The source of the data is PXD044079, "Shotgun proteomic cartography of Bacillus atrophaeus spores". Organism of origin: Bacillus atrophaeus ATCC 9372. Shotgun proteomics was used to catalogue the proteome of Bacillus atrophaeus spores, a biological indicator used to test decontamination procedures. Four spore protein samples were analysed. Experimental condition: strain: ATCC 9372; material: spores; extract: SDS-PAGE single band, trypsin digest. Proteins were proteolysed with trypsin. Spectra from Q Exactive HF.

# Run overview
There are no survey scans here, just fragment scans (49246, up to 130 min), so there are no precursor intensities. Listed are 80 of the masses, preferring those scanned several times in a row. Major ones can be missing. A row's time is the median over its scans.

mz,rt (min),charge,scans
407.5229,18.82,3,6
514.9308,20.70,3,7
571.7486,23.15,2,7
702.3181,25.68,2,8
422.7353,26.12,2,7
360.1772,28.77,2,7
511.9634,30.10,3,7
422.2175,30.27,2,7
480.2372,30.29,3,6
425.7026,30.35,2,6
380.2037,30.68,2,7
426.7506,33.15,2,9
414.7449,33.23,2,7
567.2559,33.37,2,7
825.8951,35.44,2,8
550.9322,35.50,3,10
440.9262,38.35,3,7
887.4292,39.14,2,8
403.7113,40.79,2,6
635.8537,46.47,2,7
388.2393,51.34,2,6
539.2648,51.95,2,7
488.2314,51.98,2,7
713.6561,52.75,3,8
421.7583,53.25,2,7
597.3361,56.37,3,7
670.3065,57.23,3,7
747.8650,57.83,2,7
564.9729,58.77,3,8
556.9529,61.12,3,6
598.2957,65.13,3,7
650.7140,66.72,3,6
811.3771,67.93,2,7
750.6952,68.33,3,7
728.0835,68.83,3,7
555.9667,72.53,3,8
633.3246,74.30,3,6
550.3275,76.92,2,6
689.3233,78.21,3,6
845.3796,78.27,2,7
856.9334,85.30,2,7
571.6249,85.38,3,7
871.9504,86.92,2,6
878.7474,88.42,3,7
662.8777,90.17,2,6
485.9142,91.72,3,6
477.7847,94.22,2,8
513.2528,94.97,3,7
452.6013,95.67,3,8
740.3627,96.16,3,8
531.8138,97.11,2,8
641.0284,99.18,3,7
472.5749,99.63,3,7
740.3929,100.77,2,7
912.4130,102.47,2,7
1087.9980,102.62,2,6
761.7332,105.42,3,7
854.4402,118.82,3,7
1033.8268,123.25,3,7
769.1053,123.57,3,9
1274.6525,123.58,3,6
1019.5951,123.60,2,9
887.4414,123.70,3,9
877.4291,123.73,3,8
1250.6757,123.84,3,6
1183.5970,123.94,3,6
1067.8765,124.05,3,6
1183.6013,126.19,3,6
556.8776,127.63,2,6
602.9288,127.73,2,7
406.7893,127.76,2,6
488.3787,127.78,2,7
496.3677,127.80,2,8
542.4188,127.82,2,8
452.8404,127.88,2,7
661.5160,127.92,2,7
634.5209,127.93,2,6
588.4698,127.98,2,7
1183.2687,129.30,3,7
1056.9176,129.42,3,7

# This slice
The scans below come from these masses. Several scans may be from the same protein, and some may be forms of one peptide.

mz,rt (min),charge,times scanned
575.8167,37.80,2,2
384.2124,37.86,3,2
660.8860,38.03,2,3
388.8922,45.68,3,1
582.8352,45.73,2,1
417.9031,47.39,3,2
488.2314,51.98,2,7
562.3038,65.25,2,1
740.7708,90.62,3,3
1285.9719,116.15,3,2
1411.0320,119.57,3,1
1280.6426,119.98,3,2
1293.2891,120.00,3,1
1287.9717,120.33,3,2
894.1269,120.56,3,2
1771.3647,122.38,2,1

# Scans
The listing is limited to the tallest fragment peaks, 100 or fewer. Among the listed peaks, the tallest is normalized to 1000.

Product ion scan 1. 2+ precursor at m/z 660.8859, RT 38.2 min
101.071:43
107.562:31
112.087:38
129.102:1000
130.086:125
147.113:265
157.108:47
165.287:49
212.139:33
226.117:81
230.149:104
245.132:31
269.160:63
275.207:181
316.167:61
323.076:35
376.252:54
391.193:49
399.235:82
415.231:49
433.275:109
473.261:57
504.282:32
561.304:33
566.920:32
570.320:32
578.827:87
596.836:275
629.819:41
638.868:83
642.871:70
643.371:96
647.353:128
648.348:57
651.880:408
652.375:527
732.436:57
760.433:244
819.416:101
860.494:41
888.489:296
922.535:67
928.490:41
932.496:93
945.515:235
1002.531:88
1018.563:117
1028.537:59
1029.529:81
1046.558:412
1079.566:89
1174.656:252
Labelled peaks: 147.113 y1, 275.207 y2, 376.252 y3, 433.275 y4, 922.535 y8, 399.235 b3, 647.353 b5, 760.433 b6, 888.489 b7, 945.515 b8, 473.261 b8++, 1046.558 b9, 1174.656 b10, 129.102 y1-H2O, 130.086 y1-NH3, 928.490 b8-NH3, 1028.537 b9-H2O, 1029.529 b9-NH3, 578.827 b10-H2O++, 732.436 a6, 860.494 a7, 1018.563 a9, 651.880 p-H2O++, 652.375 p-NH3++, 212.139 TK-H2O internal, 230.149 TK internal, 415.231 QGTK internal, 101.071 Imm-Q, 112.087 Imm-R-NH3
Likeliest peptide: RLETFLQGTKK
Estimated confidence: 99%
From: Aldehyde dehydrogenase (BATR1942_08325, A0ABM5LXD2)

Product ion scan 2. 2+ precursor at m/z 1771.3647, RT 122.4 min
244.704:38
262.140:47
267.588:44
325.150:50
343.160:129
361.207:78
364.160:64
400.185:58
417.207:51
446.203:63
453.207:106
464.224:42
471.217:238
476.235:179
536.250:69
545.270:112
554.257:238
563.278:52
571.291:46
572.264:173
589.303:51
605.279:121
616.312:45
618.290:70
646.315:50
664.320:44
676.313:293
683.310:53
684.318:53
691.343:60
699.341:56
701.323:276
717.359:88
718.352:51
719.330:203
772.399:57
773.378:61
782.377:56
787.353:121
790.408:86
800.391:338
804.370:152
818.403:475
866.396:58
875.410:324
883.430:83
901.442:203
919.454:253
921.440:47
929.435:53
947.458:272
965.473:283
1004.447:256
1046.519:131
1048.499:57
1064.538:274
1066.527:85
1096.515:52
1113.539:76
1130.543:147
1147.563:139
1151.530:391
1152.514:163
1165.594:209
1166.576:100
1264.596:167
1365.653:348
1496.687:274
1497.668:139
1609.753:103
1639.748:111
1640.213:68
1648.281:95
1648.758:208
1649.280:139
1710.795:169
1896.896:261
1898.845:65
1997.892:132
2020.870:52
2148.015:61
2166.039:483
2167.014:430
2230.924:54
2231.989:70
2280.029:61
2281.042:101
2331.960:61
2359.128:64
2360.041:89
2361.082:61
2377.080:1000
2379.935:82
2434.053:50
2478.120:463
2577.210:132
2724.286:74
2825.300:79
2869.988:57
Labelled peaks: 262.140 y2, 361.207 y3, 476.235 y4, 605.279 y5, 676.313 y6, 804.370 y7, 875.410 y8, 1004.447 y9, 1151.530 y10, 1264.596 y11, 1365.653 y12, 1496.687 y13, 1609.753 y14, 1710.795 y15, 1896.896 y17, 2166.039 y20, 2280.029 y21, 2377.080 y22, 2577.210 y24, 2724.286 y25, 2825.300 y26, 1648.281 y32++, 589.303 b6, 646.315 b7, 717.359 b8, 818.403 b9, 965.473 b10, 1064.538 b11, 1165.594 b12, 787.353 y7-NH3, 2148.015 y20-H2O, 2359.128 y22-H2O, 1639.748 y32-NH3++, 571.291 b6-H2O, 699.341 b8-H2O, 800.391 b9-H2O, 947.458 b10-H2O, 1046.519 b11-H2O, 1147.563 b12-H2O, 790.408 a9, 343.160 PSAS internal, 471.217 PSASGA internal, 2281.042 y21 isotope
Likeliest peptide: FVPSASGATFVTPNPATGETLMTLFEAQAEDVDK
Estimated confidence: 99%
From: Aldehyde dehydrogenase (BATR1942_08325, A0ABM5LXD2)

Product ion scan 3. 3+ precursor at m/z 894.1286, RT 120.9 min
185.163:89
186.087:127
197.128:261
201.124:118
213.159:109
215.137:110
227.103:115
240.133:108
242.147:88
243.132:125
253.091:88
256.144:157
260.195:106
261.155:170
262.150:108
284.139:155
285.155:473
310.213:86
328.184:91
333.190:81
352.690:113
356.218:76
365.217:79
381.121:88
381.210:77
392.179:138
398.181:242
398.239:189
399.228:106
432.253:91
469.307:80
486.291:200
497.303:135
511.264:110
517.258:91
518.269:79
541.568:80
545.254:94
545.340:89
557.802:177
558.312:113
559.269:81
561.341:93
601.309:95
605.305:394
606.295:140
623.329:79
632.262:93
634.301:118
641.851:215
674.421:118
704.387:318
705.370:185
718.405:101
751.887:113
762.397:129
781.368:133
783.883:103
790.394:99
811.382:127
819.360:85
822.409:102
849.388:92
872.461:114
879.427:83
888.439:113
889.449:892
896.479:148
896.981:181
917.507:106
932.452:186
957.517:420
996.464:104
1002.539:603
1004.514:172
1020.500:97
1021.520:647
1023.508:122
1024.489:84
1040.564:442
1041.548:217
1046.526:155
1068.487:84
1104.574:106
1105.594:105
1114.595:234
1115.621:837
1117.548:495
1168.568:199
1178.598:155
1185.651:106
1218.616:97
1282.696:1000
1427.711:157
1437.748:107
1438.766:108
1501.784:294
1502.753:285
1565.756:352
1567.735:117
Labelled peaks: 333.190 y2, 811.382 y6, 1021.520 y8, 511.264 y8++, 1168.568 y9, 1565.756 y12, 896.479 y14++, 253.091 b2, 605.305 b6, 352.690 b7++, 889.449 b9, 1002.539 b10, 1115.621 b11, 558.312 b11++, 634.301 y5-CH4SO, 957.517 y8-CH4SO, 888.439 p-NH3+++, 285.155 VGQ internal, 398.181 PWN internal, 398.239 VGQI internal, 896.981 y14++ isotope
Likeliest peptide: HDPVGVVGQIIPWNFPLLM[Oxidation]AM[Oxidation]WK
Estimated confidence: 90%
From: Aldehyde dehydrogenase (BATR1942_08325, A0ABM5LXD2)

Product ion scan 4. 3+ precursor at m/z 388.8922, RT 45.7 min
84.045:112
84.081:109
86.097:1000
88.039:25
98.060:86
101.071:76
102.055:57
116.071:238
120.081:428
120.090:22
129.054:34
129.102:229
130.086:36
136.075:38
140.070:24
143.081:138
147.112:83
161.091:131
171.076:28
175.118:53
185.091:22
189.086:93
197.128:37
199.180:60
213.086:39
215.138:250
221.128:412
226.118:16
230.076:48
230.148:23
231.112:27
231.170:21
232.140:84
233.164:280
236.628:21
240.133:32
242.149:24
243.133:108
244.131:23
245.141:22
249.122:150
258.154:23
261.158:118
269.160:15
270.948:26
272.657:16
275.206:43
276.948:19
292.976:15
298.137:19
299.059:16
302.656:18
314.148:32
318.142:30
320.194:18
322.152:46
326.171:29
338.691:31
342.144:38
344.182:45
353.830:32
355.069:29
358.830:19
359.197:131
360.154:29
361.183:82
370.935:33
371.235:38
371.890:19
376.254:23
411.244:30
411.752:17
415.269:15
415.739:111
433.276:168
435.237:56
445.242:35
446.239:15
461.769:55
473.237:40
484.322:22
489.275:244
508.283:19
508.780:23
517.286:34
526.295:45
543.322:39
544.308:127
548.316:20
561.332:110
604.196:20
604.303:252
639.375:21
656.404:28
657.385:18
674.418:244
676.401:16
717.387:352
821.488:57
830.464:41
Compared with scan 1, the neutral mass is about 156.10 Da lighter. Shared peaks include that scan's y1, y2, y3 and y4. Moved by the same mass: that scan's b3 to 243.133 (b2 here).
Labelled peaks: 147.112 y1, 275.206 y2, 376.254 y3, 433.276 y4, 561.332 y5, 674.418 y6, 821.488 y7, 411.244 y7++, 461.769 y8++, 526.295 y9++, 243.133 b2, 344.182 b3, 129.102 y1-H2O, 130.086 y1-NH3, 415.269 y4-H2O, 543.322 y5-H2O, 544.308 y5-NH3, 272.657 y5-NH3++, 656.404 y6-H2O, 657.385 y6-NH3, 517.286 y9-H2O++, 326.171 b3-H2O, 473.237 b4-H2O, 215.138 a2, 446.239 FLQG internal, 84.045 Imm-E-H2O, 84.081 Imm-K-NH3, 86.097 Imm-L/I, 101.071 Imm-Q, 102.055 Imm-E, 120.081 Imm-F
Likeliest peptide: LETFLQGTKK
Estimated confidence: 99%
From: Aldehyde dehydrogenase (BATR1942_08325, A0ABM5LXD2)
Probable second peptide in the scan: STFIIDKEGR (3+), giving 175.118 y1, 189.086 b2, 232.140 y2, 361.183 y3, 489.275 y4, 604.303 y5, 717.387 y6

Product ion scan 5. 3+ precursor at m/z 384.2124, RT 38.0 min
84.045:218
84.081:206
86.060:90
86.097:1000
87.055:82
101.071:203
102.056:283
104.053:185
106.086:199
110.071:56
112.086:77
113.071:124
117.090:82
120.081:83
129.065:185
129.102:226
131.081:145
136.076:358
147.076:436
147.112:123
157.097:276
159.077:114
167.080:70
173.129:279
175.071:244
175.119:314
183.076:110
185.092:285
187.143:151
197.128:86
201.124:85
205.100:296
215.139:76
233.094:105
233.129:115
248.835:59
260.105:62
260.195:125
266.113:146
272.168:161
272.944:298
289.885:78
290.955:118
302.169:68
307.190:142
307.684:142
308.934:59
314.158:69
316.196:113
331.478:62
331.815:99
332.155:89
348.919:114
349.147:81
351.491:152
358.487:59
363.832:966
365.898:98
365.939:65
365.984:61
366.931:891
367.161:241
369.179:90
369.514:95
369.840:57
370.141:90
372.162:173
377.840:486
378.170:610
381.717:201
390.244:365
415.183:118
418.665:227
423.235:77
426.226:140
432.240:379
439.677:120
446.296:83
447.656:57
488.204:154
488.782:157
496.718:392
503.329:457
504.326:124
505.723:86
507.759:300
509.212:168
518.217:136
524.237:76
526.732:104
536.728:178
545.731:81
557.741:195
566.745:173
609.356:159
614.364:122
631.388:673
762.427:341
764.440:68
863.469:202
Labelled peaks: 175.119 y1, 390.244 y3, 503.329 y4, 631.388 y5, 316.196 y5++, 762.427 y6, 381.717 y6++, 863.469 y7, 432.240 y7++, 488.782 y8++, 175.071 b2, 614.364 y5-NH3, 307.190 y5-H2O++, 307.684 y5-NH3++, 423.235 y7-H2O++, 147.076 a2, 302.169 SLT internal, 84.045 Imm-Q-NH3, 84.081 Imm-K-NH3, 86.097 Imm-L/I, 101.071 Imm-Q, 104.053 Imm-M, 112.086 Imm-R-NH3
Likeliest peptide: SSLTMQISKR
Estimated confidence: 99%
From: Aldehyde dehydrogenase (BATR1942_08325, A0ABM5LXD2)

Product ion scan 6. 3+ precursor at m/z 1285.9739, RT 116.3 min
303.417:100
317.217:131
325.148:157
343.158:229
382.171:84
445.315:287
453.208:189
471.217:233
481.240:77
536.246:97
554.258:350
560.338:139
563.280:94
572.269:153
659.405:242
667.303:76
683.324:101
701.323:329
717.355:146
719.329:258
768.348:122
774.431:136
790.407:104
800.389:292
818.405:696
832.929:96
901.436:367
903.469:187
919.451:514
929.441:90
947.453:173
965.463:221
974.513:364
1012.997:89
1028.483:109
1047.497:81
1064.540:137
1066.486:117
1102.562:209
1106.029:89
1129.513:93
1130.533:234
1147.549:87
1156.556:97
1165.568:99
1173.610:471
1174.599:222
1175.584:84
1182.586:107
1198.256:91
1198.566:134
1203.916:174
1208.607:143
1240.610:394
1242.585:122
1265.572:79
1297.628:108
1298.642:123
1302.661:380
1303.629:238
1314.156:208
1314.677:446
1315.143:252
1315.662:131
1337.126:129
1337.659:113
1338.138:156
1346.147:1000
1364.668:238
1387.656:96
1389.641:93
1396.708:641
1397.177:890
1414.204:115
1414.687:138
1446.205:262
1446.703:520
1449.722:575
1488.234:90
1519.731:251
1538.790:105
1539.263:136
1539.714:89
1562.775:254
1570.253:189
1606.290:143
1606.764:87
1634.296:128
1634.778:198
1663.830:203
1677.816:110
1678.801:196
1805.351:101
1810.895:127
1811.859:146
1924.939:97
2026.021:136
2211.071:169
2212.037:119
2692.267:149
Relative to scan 2, this peptide measures about 314.19 Da heavier. Recurring here: scan 2's b8, b9, b10, b11 and b12. Moved by the same mass, divided by the ion's charge: scan 2's y13 to 1810.895 (y16 here), y17 to 2211.071 (y20 here), y32++ to 1805.351 (y35++ here).
Labelled peaks: 317.217 y3, 445.315 y4, 560.338 y5, 659.405 y6, 774.431 y7, 903.469 y8, 974.513 y9, 1102.562 y10, 1173.610 y11, 1302.661 y12, 1449.722 y13, 1562.775 y14, 1663.830 y15, 1810.895 y16, 1012.997 y18++, 2211.071 y20, 1106.029 y20++, 1156.556 y21++, 1240.610 y23++, 1297.628 y24++, 1346.147 y25++, 1396.708 y26++, 1446.205 y27++, 1519.731 y28++, 1570.253 y29++, 1634.296 y31++, 1677.816 y32++, 1805.351 y35++, 1203.916 y35+++, 717.355 b8, 818.405 b9, 965.463 b10, 1064.540 b11, 1165.568 b12, 1147.549 y21-H2O++, 1208.607 y23-CH4SO++, 1314.156 y25-CH4SO++, 1337.126 y25-H2O++, 1337.659 y25-NH3++, 1387.656 y26-H2O++, 1414.204 y27-CH4SO++, 800.389 b9-H2O, 947.453 b10-H2O, 790.407 a9, 343.158 PSAS internal, 471.217 PSASGA internal, 481.240 PNPAT internal, 1446.703 y27++ isotope
Likeliest peptide: FVPSASGATFVTPNPATGETLM[Oxidation]TLFEAQAEDVDKAVK
Estimated confidence: 99%
From: Aldehyde dehydrogenase (BATR1942_08325, A0ABM5LXD2)

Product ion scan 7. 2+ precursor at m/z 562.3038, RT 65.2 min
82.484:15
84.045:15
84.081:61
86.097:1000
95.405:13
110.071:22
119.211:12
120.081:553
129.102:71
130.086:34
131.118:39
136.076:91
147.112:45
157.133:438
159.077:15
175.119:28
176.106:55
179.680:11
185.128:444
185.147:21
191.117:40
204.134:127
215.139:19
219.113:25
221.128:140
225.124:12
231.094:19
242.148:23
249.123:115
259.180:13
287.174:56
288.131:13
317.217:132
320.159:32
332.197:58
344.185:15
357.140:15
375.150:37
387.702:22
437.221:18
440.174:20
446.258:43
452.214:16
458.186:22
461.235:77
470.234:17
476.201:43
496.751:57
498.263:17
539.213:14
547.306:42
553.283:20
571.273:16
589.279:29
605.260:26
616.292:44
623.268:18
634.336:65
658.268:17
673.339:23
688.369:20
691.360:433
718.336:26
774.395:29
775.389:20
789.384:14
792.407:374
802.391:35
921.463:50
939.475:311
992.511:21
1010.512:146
Labelled peaks: 147.112 y1, 204.134 y2, 317.217 y3, 446.258 y4, 547.306 y5, 634.336 y6, 691.360 y7, 792.407 y8, 939.475 y9, 1010.512 y10, 185.128 b2, 332.197 b3, 129.102 y1-H2O, 130.086 y1-NH3, 774.395 y8-H2O, 775.389 y8-NH3, 387.702 y8-H2O++, 921.463 y9-H2O, 461.235 y9-H2O++, 992.511 y10-H2O, 496.751 y10-H2O++, 789.384 b8-H2O, 157.133 a2, 159.077 TG internal, 191.117 AF-CO internal, 219.113 AF internal, 221.128 FT-CO internal, 249.123 FT internal, 320.159 AFT internal, 375.150 GSTE internal, 84.045 Imm-E-H2O, 84.081 Imm-K-NH3, 86.097 Imm-L/I, 120.081 Imm-F
Likeliest peptide: IAFTGSTEIGK
Estimated confidence: 99%
From: Aldehyde dehydrogenase (BATR1942_08325, A0ABM5LXD2)

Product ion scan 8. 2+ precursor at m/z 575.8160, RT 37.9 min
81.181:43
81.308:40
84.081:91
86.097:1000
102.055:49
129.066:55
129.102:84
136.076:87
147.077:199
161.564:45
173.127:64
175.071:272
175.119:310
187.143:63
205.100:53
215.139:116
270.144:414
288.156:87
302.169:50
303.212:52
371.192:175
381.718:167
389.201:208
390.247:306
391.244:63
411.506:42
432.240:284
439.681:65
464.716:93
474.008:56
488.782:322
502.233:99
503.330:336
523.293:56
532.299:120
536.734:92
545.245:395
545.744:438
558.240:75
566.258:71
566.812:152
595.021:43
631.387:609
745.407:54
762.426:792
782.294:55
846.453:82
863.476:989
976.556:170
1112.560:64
Same neutral mass as scan 5, in a different charge state and at about the same time. Shared peaks include scan 5's y3, y4, y5, y6, y6++, y7, y7++ and y8++.
Labelled peaks: 175.119 y1, 303.212 y2, 390.247 y3, 503.330 y4, 631.387 y5, 762.426 y6, 381.718 y6++, 863.476 y7, 432.240 y7++, 976.556 y8, 488.782 y8++, 532.299 y9++, 175.071 b2, 288.156 b3, 389.201 b4, 745.407 y6-NH3, 846.453 y7-NH3, 523.293 y9-H2O++, 270.144 b3-H2O, 371.192 b4-H2O, 502.233 b5-H2O, 147.077 a2, 566.812 p-H2O++, 187.143 LT-CO internal, 215.139 LT internal, 302.169 SLT internal, 84.081 Imm-K-NH3, 86.097 Imm-L/I
Likeliest peptide: SSLTMQISKR
Estimated confidence: 99%
From: Aldehyde dehydrogenase (BATR1942_08325, A0ABM5LXD2)

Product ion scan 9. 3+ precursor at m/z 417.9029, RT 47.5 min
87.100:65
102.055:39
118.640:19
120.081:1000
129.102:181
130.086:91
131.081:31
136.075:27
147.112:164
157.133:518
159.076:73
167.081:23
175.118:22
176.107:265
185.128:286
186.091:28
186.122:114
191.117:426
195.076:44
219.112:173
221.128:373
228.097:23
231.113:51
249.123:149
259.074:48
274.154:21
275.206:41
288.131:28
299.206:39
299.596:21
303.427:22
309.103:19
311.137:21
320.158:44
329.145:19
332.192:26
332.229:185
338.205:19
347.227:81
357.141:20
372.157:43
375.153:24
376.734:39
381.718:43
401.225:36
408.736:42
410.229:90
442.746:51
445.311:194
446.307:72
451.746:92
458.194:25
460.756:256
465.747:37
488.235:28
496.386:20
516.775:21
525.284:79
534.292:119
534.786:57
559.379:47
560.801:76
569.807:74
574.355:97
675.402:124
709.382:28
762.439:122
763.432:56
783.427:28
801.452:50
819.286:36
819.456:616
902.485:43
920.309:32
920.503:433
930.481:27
Against scan 7, this peptide measures about 128.09 Da heavier. Recurring here: that scan's b2, b3 and y1. Moved by the same mass: that scan's y2 to 332.229 (y3 here), y3 to 445.311 (y4 here), y4 to 574.355 (y5 here), y5 to 675.402 (y6 here), y6 to 762.439 (y7 here).
Labelled peaks: 147.112 y1, 275.206 y2, 332.229 y3, 445.311 y4, 574.355 y5, 675.402 y6, 338.205 y6++, 762.439 y7, 381.718 y7++, 819.456 y8, 410.229 y8++, 920.503 y9, 460.756 y9++, 534.292 y10++, 569.807 y11++, 185.128 b2, 332.192 b3, 129.102 y1-H2O, 130.086 y1-NH3, 801.452 y8-H2O, 401.225 y8-H2O++, 902.485 y9-H2O, 451.746 y9-H2O++, 525.284 y10-H2O++, 560.801 y11-H2O++, 157.133 a2, 131.081 TG-CO internal, 159.076 TG internal, 186.122 GK internal, 191.117 AF-CO internal, 219.112 AF internal, 221.128 FT-CO internal, 231.113 FT-H2O internal, 249.123 FT internal, 299.206 IGK internal, 320.158 AFT internal, 375.153 GSTE internal, 102.055 Imm-E, 120.081 Imm-F
Likeliest peptide: IAFTGSTEIGKK
Estimated confidence: 99%
From: Aldehyde dehydrogenase (BATR1942_08325, A0ABM5LXD2)

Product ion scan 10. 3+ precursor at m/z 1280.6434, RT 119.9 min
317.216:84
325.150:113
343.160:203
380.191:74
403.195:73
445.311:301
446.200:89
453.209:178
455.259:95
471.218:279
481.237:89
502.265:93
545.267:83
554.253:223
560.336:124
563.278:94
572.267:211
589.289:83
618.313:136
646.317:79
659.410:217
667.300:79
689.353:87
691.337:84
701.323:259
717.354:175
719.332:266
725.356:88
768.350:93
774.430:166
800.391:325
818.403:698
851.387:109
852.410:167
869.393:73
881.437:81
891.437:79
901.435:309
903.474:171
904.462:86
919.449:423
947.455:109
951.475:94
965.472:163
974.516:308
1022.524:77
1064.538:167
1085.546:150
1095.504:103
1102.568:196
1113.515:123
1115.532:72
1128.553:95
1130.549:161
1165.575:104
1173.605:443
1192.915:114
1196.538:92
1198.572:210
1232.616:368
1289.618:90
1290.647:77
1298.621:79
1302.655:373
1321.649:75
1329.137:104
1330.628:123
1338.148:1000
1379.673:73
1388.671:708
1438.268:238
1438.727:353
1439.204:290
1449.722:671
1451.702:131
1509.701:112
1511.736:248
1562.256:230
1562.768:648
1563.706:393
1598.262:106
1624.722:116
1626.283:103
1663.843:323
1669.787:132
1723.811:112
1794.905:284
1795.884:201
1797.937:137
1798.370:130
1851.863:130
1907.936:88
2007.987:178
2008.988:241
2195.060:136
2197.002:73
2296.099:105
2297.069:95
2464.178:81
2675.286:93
Against scan 6, this peptide measures about 15.99 Da lighter. Recurring here: scan 6's y8, y9, y10, y11, y12, y13, y14 and y15. Moved by the same mass, divided by the ion's charge: that scan's y16 to 1794.905, y20 to 2195.060, y23++ to 1232.616, y24++ to 1289.618, y25++ to 1338.148.
Labelled peaks: 317.216 y3, 445.311 y4, 560.336 y5, 659.410 y6, 774.430 y7, 903.474 y8, 974.516 y9, 1102.568 y10, 1173.605 y11, 1302.655 y12, 1449.722 y13, 725.356 y13++, 1562.768 y14, 1663.843 y15, 1794.905 y16, 1907.936 y17, 2008.988 y18, 2195.060 y20, 2296.099 y21, 2464.178 y23, 1232.616 y23++, 1289.618 y24++, 2675.286 y25, 1338.148 y25++, 1388.671 y26++, 1511.736 y28++, 1562.256 y29++, 1626.283 y31++, 1669.787 y32++, 502.265 b5, 589.289 b6, 646.317 b7, 717.354 b8, 818.403 b9, 965.472 b10, 1064.538 b11, 1165.575 b12, 1085.546 y10-NH3, 1329.137 y25-H2O++, 1379.673 y26-H2O++, 800.391 b9-H2O, 947.455 b10-H2O, 343.160 PSAS internal, 380.191 PNPA internal, 471.218 PSASGA internal, 481.237 PNPAT internal
Likeliest peptide: FVPSASGATFVTPNPATGETLMTLFEAQAEDVDKAVK
Estimated confidence: 99%
From: Aldehyde dehydrogenase (BATR1942_08325, A0ABM5LXD2)
Probable second peptide in the scan: AAAAGIVGVQVDGMDALAVYAATAEAR (2+), giving 455.259 b6, 618.313 y6, 689.353 y7, 852.410 y8, 1022.524 y10, 1723.811 y17

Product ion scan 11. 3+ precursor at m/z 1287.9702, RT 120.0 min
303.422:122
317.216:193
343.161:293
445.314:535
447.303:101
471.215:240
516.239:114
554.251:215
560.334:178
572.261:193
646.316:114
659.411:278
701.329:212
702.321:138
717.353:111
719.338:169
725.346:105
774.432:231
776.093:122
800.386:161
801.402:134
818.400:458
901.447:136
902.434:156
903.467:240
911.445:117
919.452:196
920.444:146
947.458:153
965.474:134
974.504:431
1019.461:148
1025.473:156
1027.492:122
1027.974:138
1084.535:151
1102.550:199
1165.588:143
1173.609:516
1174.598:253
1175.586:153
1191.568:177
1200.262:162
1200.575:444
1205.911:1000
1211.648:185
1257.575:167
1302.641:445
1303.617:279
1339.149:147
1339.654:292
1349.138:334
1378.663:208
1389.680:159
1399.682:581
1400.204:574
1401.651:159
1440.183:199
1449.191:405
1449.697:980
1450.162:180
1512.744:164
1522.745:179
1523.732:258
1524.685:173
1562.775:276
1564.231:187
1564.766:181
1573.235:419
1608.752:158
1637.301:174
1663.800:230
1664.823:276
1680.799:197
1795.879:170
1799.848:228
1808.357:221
Compared with scan 10, the neutral mass is about 21.98 Da heavier. The peaks in common include that scan's y7, y8, y9, y10, y11, y12, y13 and y14. Shifted by that mass, divided by the ion's charge: that scan's y25++ to 1349.138, y26++ to 1399.682, y28++ to 1522.745, y29++ to 1573.235, y31++ to 1637.301.
Labelled peaks: 317.216 y3, 445.314 y4, 560.334 y5, 659.411 y6, 774.432 y7, 903.467 y8, 974.504 y9, 1102.550 y10, 1173.609 y11, 1302.641 y12, 1449.697 y13, 1562.775 y14, 1349.138 y25++, 1399.682 y26++, 1449.191 y27++, 1522.745 y28++, 1573.235 y29++, 1608.752 y30++, 1637.301 y31++, 1680.799 y32++, 1808.357 y35++, 1205.911 y35+++, 646.316 b7, 717.353 b8, 818.400 b9, 965.474 b10, 1165.588 b12, 1440.183 y27-H2O++, 1564.231 y29-H2O++, 1564.766 y29-NH3++, 800.386 b9-H2O, 947.458 b10-H2O, 1799.848 b35-H2O++, 343.161 PSAS internal, 471.215 PSASGA internal
Likeliest peptide: FVPSASGATFVTPNPATGETLMTLFEAQAEDVDKAVK, carrying a sodium ion in place of a proton (+21.982 Da) at an undetermined site
Estimated confidence: 90%
From: Aldehyde dehydrogenase (BATR1942_08325, A0ABM5LXD2)

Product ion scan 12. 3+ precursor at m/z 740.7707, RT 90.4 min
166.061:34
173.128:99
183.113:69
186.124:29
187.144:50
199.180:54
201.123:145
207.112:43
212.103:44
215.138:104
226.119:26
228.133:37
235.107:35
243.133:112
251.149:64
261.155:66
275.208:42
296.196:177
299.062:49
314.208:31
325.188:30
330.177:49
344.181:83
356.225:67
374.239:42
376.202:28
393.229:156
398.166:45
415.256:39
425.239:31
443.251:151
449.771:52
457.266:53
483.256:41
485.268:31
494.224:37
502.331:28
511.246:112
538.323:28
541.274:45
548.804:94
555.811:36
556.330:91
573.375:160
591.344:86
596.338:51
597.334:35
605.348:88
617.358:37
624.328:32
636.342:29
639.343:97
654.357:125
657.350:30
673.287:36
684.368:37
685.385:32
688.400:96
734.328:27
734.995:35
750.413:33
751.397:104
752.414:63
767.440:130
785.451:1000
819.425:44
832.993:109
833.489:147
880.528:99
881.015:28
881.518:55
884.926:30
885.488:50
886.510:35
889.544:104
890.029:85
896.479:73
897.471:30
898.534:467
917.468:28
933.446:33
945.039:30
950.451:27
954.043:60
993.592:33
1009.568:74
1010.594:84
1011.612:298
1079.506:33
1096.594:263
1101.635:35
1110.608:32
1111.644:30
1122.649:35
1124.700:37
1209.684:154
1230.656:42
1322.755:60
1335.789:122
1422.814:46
Labelled peaks: 275.208 y2, 502.331 y4, 573.375 y5, 688.400 y6, 785.451 y7, 393.229 y7++, 898.534 y8, 449.771 y8++, 1011.612 y9, 1124.700 y10, 1335.789 y12, 1422.814 y13, 832.993 y16++, 889.544 y17++, 954.043 y18++, 1010.594 y19++, 201.123 b2, 314.208 b3, 443.251 b4, 556.330 b5, 885.488 b9, 1096.594 b11, 548.804 b11++, 1209.684 b12, 605.348 b12++, 1322.755 b13, 767.440 y7-H2O, 880.528 y8-H2O, 881.518 y8-NH3, 993.592 y9-H2O, 881.015 y17-NH3++, 945.039 y18-H2O++, 183.113 b2-H2O, 296.196 b3-H2O, 425.239 b4-H2O, 538.323 b5-H2O, 596.338 b12-H2O++, 173.128 a2, 415.256 a4, 186.124 GK internal, 187.144 TL-CO internal, 212.103 PN internal, 215.138 TL internal, 228.133 NI internal, 243.133 LE internal, 325.188 PNI internal, 330.177 GGKS internal, 344.181 TLE internal, 398.166 PDAN internal, 457.266 TLEL internal, 639.343 PDANLK internal, 833.489 y16++ isotope
Likeliest peptide: VTLELGGKSPNIILPDANLKK
Estimated confidence: 99%
From: Aldehyde dehydrogenase (BATR1942_08325, A0ABM5LXD2)

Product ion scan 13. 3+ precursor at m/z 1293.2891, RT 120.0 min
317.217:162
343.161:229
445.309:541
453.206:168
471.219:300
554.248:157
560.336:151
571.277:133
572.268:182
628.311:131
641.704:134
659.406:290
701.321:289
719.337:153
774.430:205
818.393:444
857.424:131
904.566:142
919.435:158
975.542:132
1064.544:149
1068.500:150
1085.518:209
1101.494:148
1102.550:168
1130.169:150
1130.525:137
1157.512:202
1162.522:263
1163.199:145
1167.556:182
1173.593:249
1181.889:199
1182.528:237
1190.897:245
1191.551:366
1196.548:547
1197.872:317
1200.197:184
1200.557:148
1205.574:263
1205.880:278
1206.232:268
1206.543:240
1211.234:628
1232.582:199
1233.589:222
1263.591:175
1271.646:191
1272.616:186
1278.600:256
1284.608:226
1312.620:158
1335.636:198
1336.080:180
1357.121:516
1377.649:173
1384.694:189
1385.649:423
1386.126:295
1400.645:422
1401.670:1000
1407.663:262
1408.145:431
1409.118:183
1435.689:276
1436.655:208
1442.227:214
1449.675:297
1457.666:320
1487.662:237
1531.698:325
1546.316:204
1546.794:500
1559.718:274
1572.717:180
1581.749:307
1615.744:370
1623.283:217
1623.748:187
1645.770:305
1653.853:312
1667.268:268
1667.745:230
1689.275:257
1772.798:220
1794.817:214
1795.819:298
Labelled peaks: 317.217 y3, 445.309 y4, 560.336 y5, 659.406 y6, 774.430 y7, 471.219 y8++, 1487.662 y13, 1167.556 y21++, 1357.121 y25++, 1407.663 y26++, 1211.234 y35+++, 818.393 b9, 1064.544 b11, 1572.717 y29-NH3++, 571.277 b6-H2O, 628.311 b7-H2O, 1772.798 b34-NH3++
Likeliest peptide: FVPSASGATFVTPNPATGETLMTLFEAQAEDVDKAVK + a calcium ion in place of two protons (+37.947 Da) (site open)
Estimated confidence: 40%
Also possible: none of these [60%]
From: Aldehyde dehydrogenase (BATR1942_08325, A0ABM5LXD2), if the peptide is right

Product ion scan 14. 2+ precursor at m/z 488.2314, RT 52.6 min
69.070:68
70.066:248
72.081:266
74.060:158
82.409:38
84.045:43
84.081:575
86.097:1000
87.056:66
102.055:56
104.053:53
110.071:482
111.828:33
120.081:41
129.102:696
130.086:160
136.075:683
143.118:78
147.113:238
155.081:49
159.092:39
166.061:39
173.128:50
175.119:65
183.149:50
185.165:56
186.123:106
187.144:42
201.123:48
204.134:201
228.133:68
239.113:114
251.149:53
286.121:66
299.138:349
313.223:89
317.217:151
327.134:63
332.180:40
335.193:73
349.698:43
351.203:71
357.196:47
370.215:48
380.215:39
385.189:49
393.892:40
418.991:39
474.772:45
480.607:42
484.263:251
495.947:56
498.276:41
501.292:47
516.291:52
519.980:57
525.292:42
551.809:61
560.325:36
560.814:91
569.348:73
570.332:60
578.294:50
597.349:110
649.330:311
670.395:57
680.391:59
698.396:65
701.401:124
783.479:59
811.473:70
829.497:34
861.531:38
Labelled peaks: 147.113 y1, 335.193 y3, 578.294 y5, 649.330 y6, 327.134 b2, 129.102 y1-H2O, 130.086 y1-NH3, 299.138 a2, 74.060 Imm-T, 84.081 Imm-K-NH3, 136.075 Imm-Y, 159.092 Imm-W
Likeliest peptide: YYAGWSTK
Estimated confidence: 98%
From: Aldehyde dehydrogenase (BATR1942_08325, A0ABM5LXD2)

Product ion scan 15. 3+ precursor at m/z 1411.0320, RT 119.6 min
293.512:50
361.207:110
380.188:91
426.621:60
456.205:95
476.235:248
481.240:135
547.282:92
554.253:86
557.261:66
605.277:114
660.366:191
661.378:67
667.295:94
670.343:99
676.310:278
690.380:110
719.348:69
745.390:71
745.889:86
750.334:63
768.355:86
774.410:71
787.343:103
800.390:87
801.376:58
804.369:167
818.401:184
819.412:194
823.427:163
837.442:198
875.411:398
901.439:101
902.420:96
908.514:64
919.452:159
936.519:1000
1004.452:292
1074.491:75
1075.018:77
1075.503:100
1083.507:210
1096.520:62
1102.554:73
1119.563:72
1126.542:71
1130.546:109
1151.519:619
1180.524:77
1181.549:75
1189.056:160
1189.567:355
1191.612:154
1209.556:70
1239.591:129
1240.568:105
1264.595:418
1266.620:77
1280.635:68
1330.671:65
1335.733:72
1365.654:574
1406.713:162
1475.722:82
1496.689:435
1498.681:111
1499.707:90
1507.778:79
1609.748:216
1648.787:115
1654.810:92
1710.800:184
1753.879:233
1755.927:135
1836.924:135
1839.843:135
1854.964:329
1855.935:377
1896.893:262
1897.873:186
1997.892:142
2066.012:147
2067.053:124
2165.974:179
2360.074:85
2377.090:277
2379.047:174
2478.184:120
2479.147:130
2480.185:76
Compared with scan 2, this peptide measures about 689.36 Da heavier. Recurring here: scan 2's y10, y11, y12, y13, y14, y15, y17 and y22. Moved by the same mass: scan 2's b8 to 1406.713 (b14 here), b9 to 1507.778 (b15 here), b12 to 1854.964 (b18 here).
Labelled peaks: 361.207 y3, 476.235 y4, 605.277 y5, 676.310 y6, 804.369 y7, 875.411 y8, 1004.452 y9, 1151.519 y10, 1264.595 y11, 1365.654 y12, 1496.689 y13, 1609.748 y14, 1710.800 y15, 1839.843 y16, 1896.893 y17, 1083.507 y20++, 2377.090 y22, 1189.056 y22++, 2478.184 y23, 1239.591 y23++, 690.380 b6, 837.442 b7, 936.519 b8, 1406.713 b14, 1507.778 b15, 1854.964 b18, 787.343 y7-NH3, 1074.491 y20-H2O++, 1075.018 y20-NH3++, 2360.074 y22-NH3, 1280.635 y24-NH3++, 745.390 b15-H2O++, 745.889 b15-NH3++, 819.412 b16-NH3++, 1836.924 b18-H2O, 1475.722 b29-NH3++, 456.205 PATGE internal, 481.240 PNPAT internal, 1189.567 y22++ isotope
Likeliest peptide: LYIDGKFVPSASGATFVTPNPATGETLMTLFEAQAEDVDK
Estimated confidence: 99%
From: Aldehyde dehydrogenase (BATR1942_08325, A0ABM5LXD2)

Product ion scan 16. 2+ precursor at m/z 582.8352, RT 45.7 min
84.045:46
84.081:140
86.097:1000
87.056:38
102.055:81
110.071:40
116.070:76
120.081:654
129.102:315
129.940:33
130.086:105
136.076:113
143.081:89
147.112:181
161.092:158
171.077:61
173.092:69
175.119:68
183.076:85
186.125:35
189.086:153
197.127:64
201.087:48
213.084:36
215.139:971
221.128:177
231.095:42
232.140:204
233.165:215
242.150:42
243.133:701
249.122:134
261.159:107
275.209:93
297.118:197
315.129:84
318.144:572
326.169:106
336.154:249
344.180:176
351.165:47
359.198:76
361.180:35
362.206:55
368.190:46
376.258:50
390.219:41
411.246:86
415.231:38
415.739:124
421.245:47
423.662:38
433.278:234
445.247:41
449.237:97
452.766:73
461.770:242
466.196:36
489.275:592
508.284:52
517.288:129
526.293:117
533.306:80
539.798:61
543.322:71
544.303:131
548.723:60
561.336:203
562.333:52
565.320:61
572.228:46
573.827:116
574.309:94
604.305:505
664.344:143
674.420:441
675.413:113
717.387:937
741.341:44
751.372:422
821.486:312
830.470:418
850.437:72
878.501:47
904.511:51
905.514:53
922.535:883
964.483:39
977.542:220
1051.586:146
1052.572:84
The same neutral mass as scan 4, at another charge and at about the same time. Recurring here: scan 4's y3, y4, y5, y6, y7, y7++, y8++ and y9++.
Labelled peaks: 147.112 y1, 275.209 y2, 376.258 y3, 433.278 y4, 561.336 y5, 674.420 y6, 821.486 y7, 411.246 y7++, 922.535 y8, 461.770 y8++, 1051.586 y9, 526.293 y9++, 243.133 b2, 344.180 b3, 129.102 y1-H2O, 130.086 y1-NH3, 543.322 y5-H2O, 544.303 y5-NH3, 904.511 y8-H2O, 905.514 y8-NH3, 452.766 y8-H2O++, 517.288 y9-H2O++, 326.169 b3-H2O, 215.139 a2, 573.827 p-H2O++, 221.128 TF-CO internal, 233.165 FL-CO internal, 242.150 LQ internal, 249.122 TF internal, 261.159 FL internal, 362.206 TFL internal, 415.231 QGTK internal, 84.045 Imm-E-H2O, 84.081 Imm-K-NH3, 86.097 Imm-L/I, 102.055 Imm-E, 120.081 Imm-F
Likeliest peptide: LETFLQGTKK
Estimated confidence: 99%
From: Aldehyde dehydrogenase (BATR1942_08325, A0ABM5LXD2)
Probable second peptide in the scan: STFIIDKEGR (2+), giving 175.119 y1, 189.086 b2, 232.140 y2, 336.154 b3, 361.180 y3, 449.237 b4, 489.275 y4, 604.305 y5, 717.387 y6, 830.470 y7, 977.542 y8

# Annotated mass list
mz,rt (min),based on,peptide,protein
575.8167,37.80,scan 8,SSLTMQISKR,Aldehyde dehydrogenase (A0ABM5LXD2)
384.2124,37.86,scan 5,SSLTMQISKR,Aldehyde dehydrogenase (A0ABM5LXD2)
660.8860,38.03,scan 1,RLETFLQGTKK,Aldehyde dehydrogenase (A0ABM5LXD2)
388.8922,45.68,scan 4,LETFLQGTKK,Aldehyde dehydrogenase (A0ABM5LXD2)
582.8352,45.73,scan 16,LETFLQGTKK,Aldehyde dehydrogenase (A0ABM5LXD2)
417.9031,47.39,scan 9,IAFTGSTEIGKK,Aldehyde dehydrogenase (A0ABM5LXD2)
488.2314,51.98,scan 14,YYAGWSTK,Aldehyde dehydrogenase (A0ABM5LXD2)
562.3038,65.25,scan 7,IAFTGSTEIGK,Aldehyde dehydrogenase (A0ABM5LXD2)
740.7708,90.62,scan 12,VTLELGGKSPNIILPDANLKK,Aldehyde dehydrogenase (A0ABM5LXD2)
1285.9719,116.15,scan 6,FVPSASGATFVTPNPATGETLM[Oxidation]TLFEAQAEDVDKAVK,Aldehyde dehydrogenase (A0ABM5LXD2)
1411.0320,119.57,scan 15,LYIDGKFVPSASGATFVTPNPATGETLMTLFEAQAEDVDK,Aldehyde dehydrogenase (A0ABM5LXD2)
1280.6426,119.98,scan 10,FVPSASGATFVTPNPATGETLMTLFEAQAEDVDKAVK,Aldehyde dehydrogenase (A0ABM5LXD2)
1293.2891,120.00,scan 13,"FVPSASGATFVTPNPATGETLMTLFEAQAEDVDKAVK and a calcium ion in place of two protons (+37.947 Da), position not fixed by the fragments (only a guess)","Aldehyde dehydrogenase (A0ABM5LXD2), if the peptide is right"
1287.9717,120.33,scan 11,"FVPSASGATFVTPNPATGETLMTLFEAQAEDVDKAVK, carrying a sodium ion in place of a proton (+21.982 Da) at an undetermined site",Aldehyde dehydrogenase (A0ABM5LXD2)
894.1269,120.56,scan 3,HDPVGVVGQIIPWNFPLLM[Oxidation]AM[Oxidation]WK,Aldehyde dehydrogenase (A0ABM5LXD2)
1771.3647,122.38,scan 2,FVPSASGATFVTPNPATGETLMTLFEAQAEDVDK,Aldehyde dehydrogenase (A0ABM5LXD2)

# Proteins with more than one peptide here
- Scans 1, 2, 3, 4, 5, 6, 7, 8, 9, 10, 11, 12, 14, 15 and 16: 11 peptides of Aldehyde dehydrogenase (BATR1942_08325, A0ABM5LXD2). These scans cover residues 2-64, 130-137, 155-177, 240-251 and 263-283 of its 495 residues. Scan 13 may belong here too.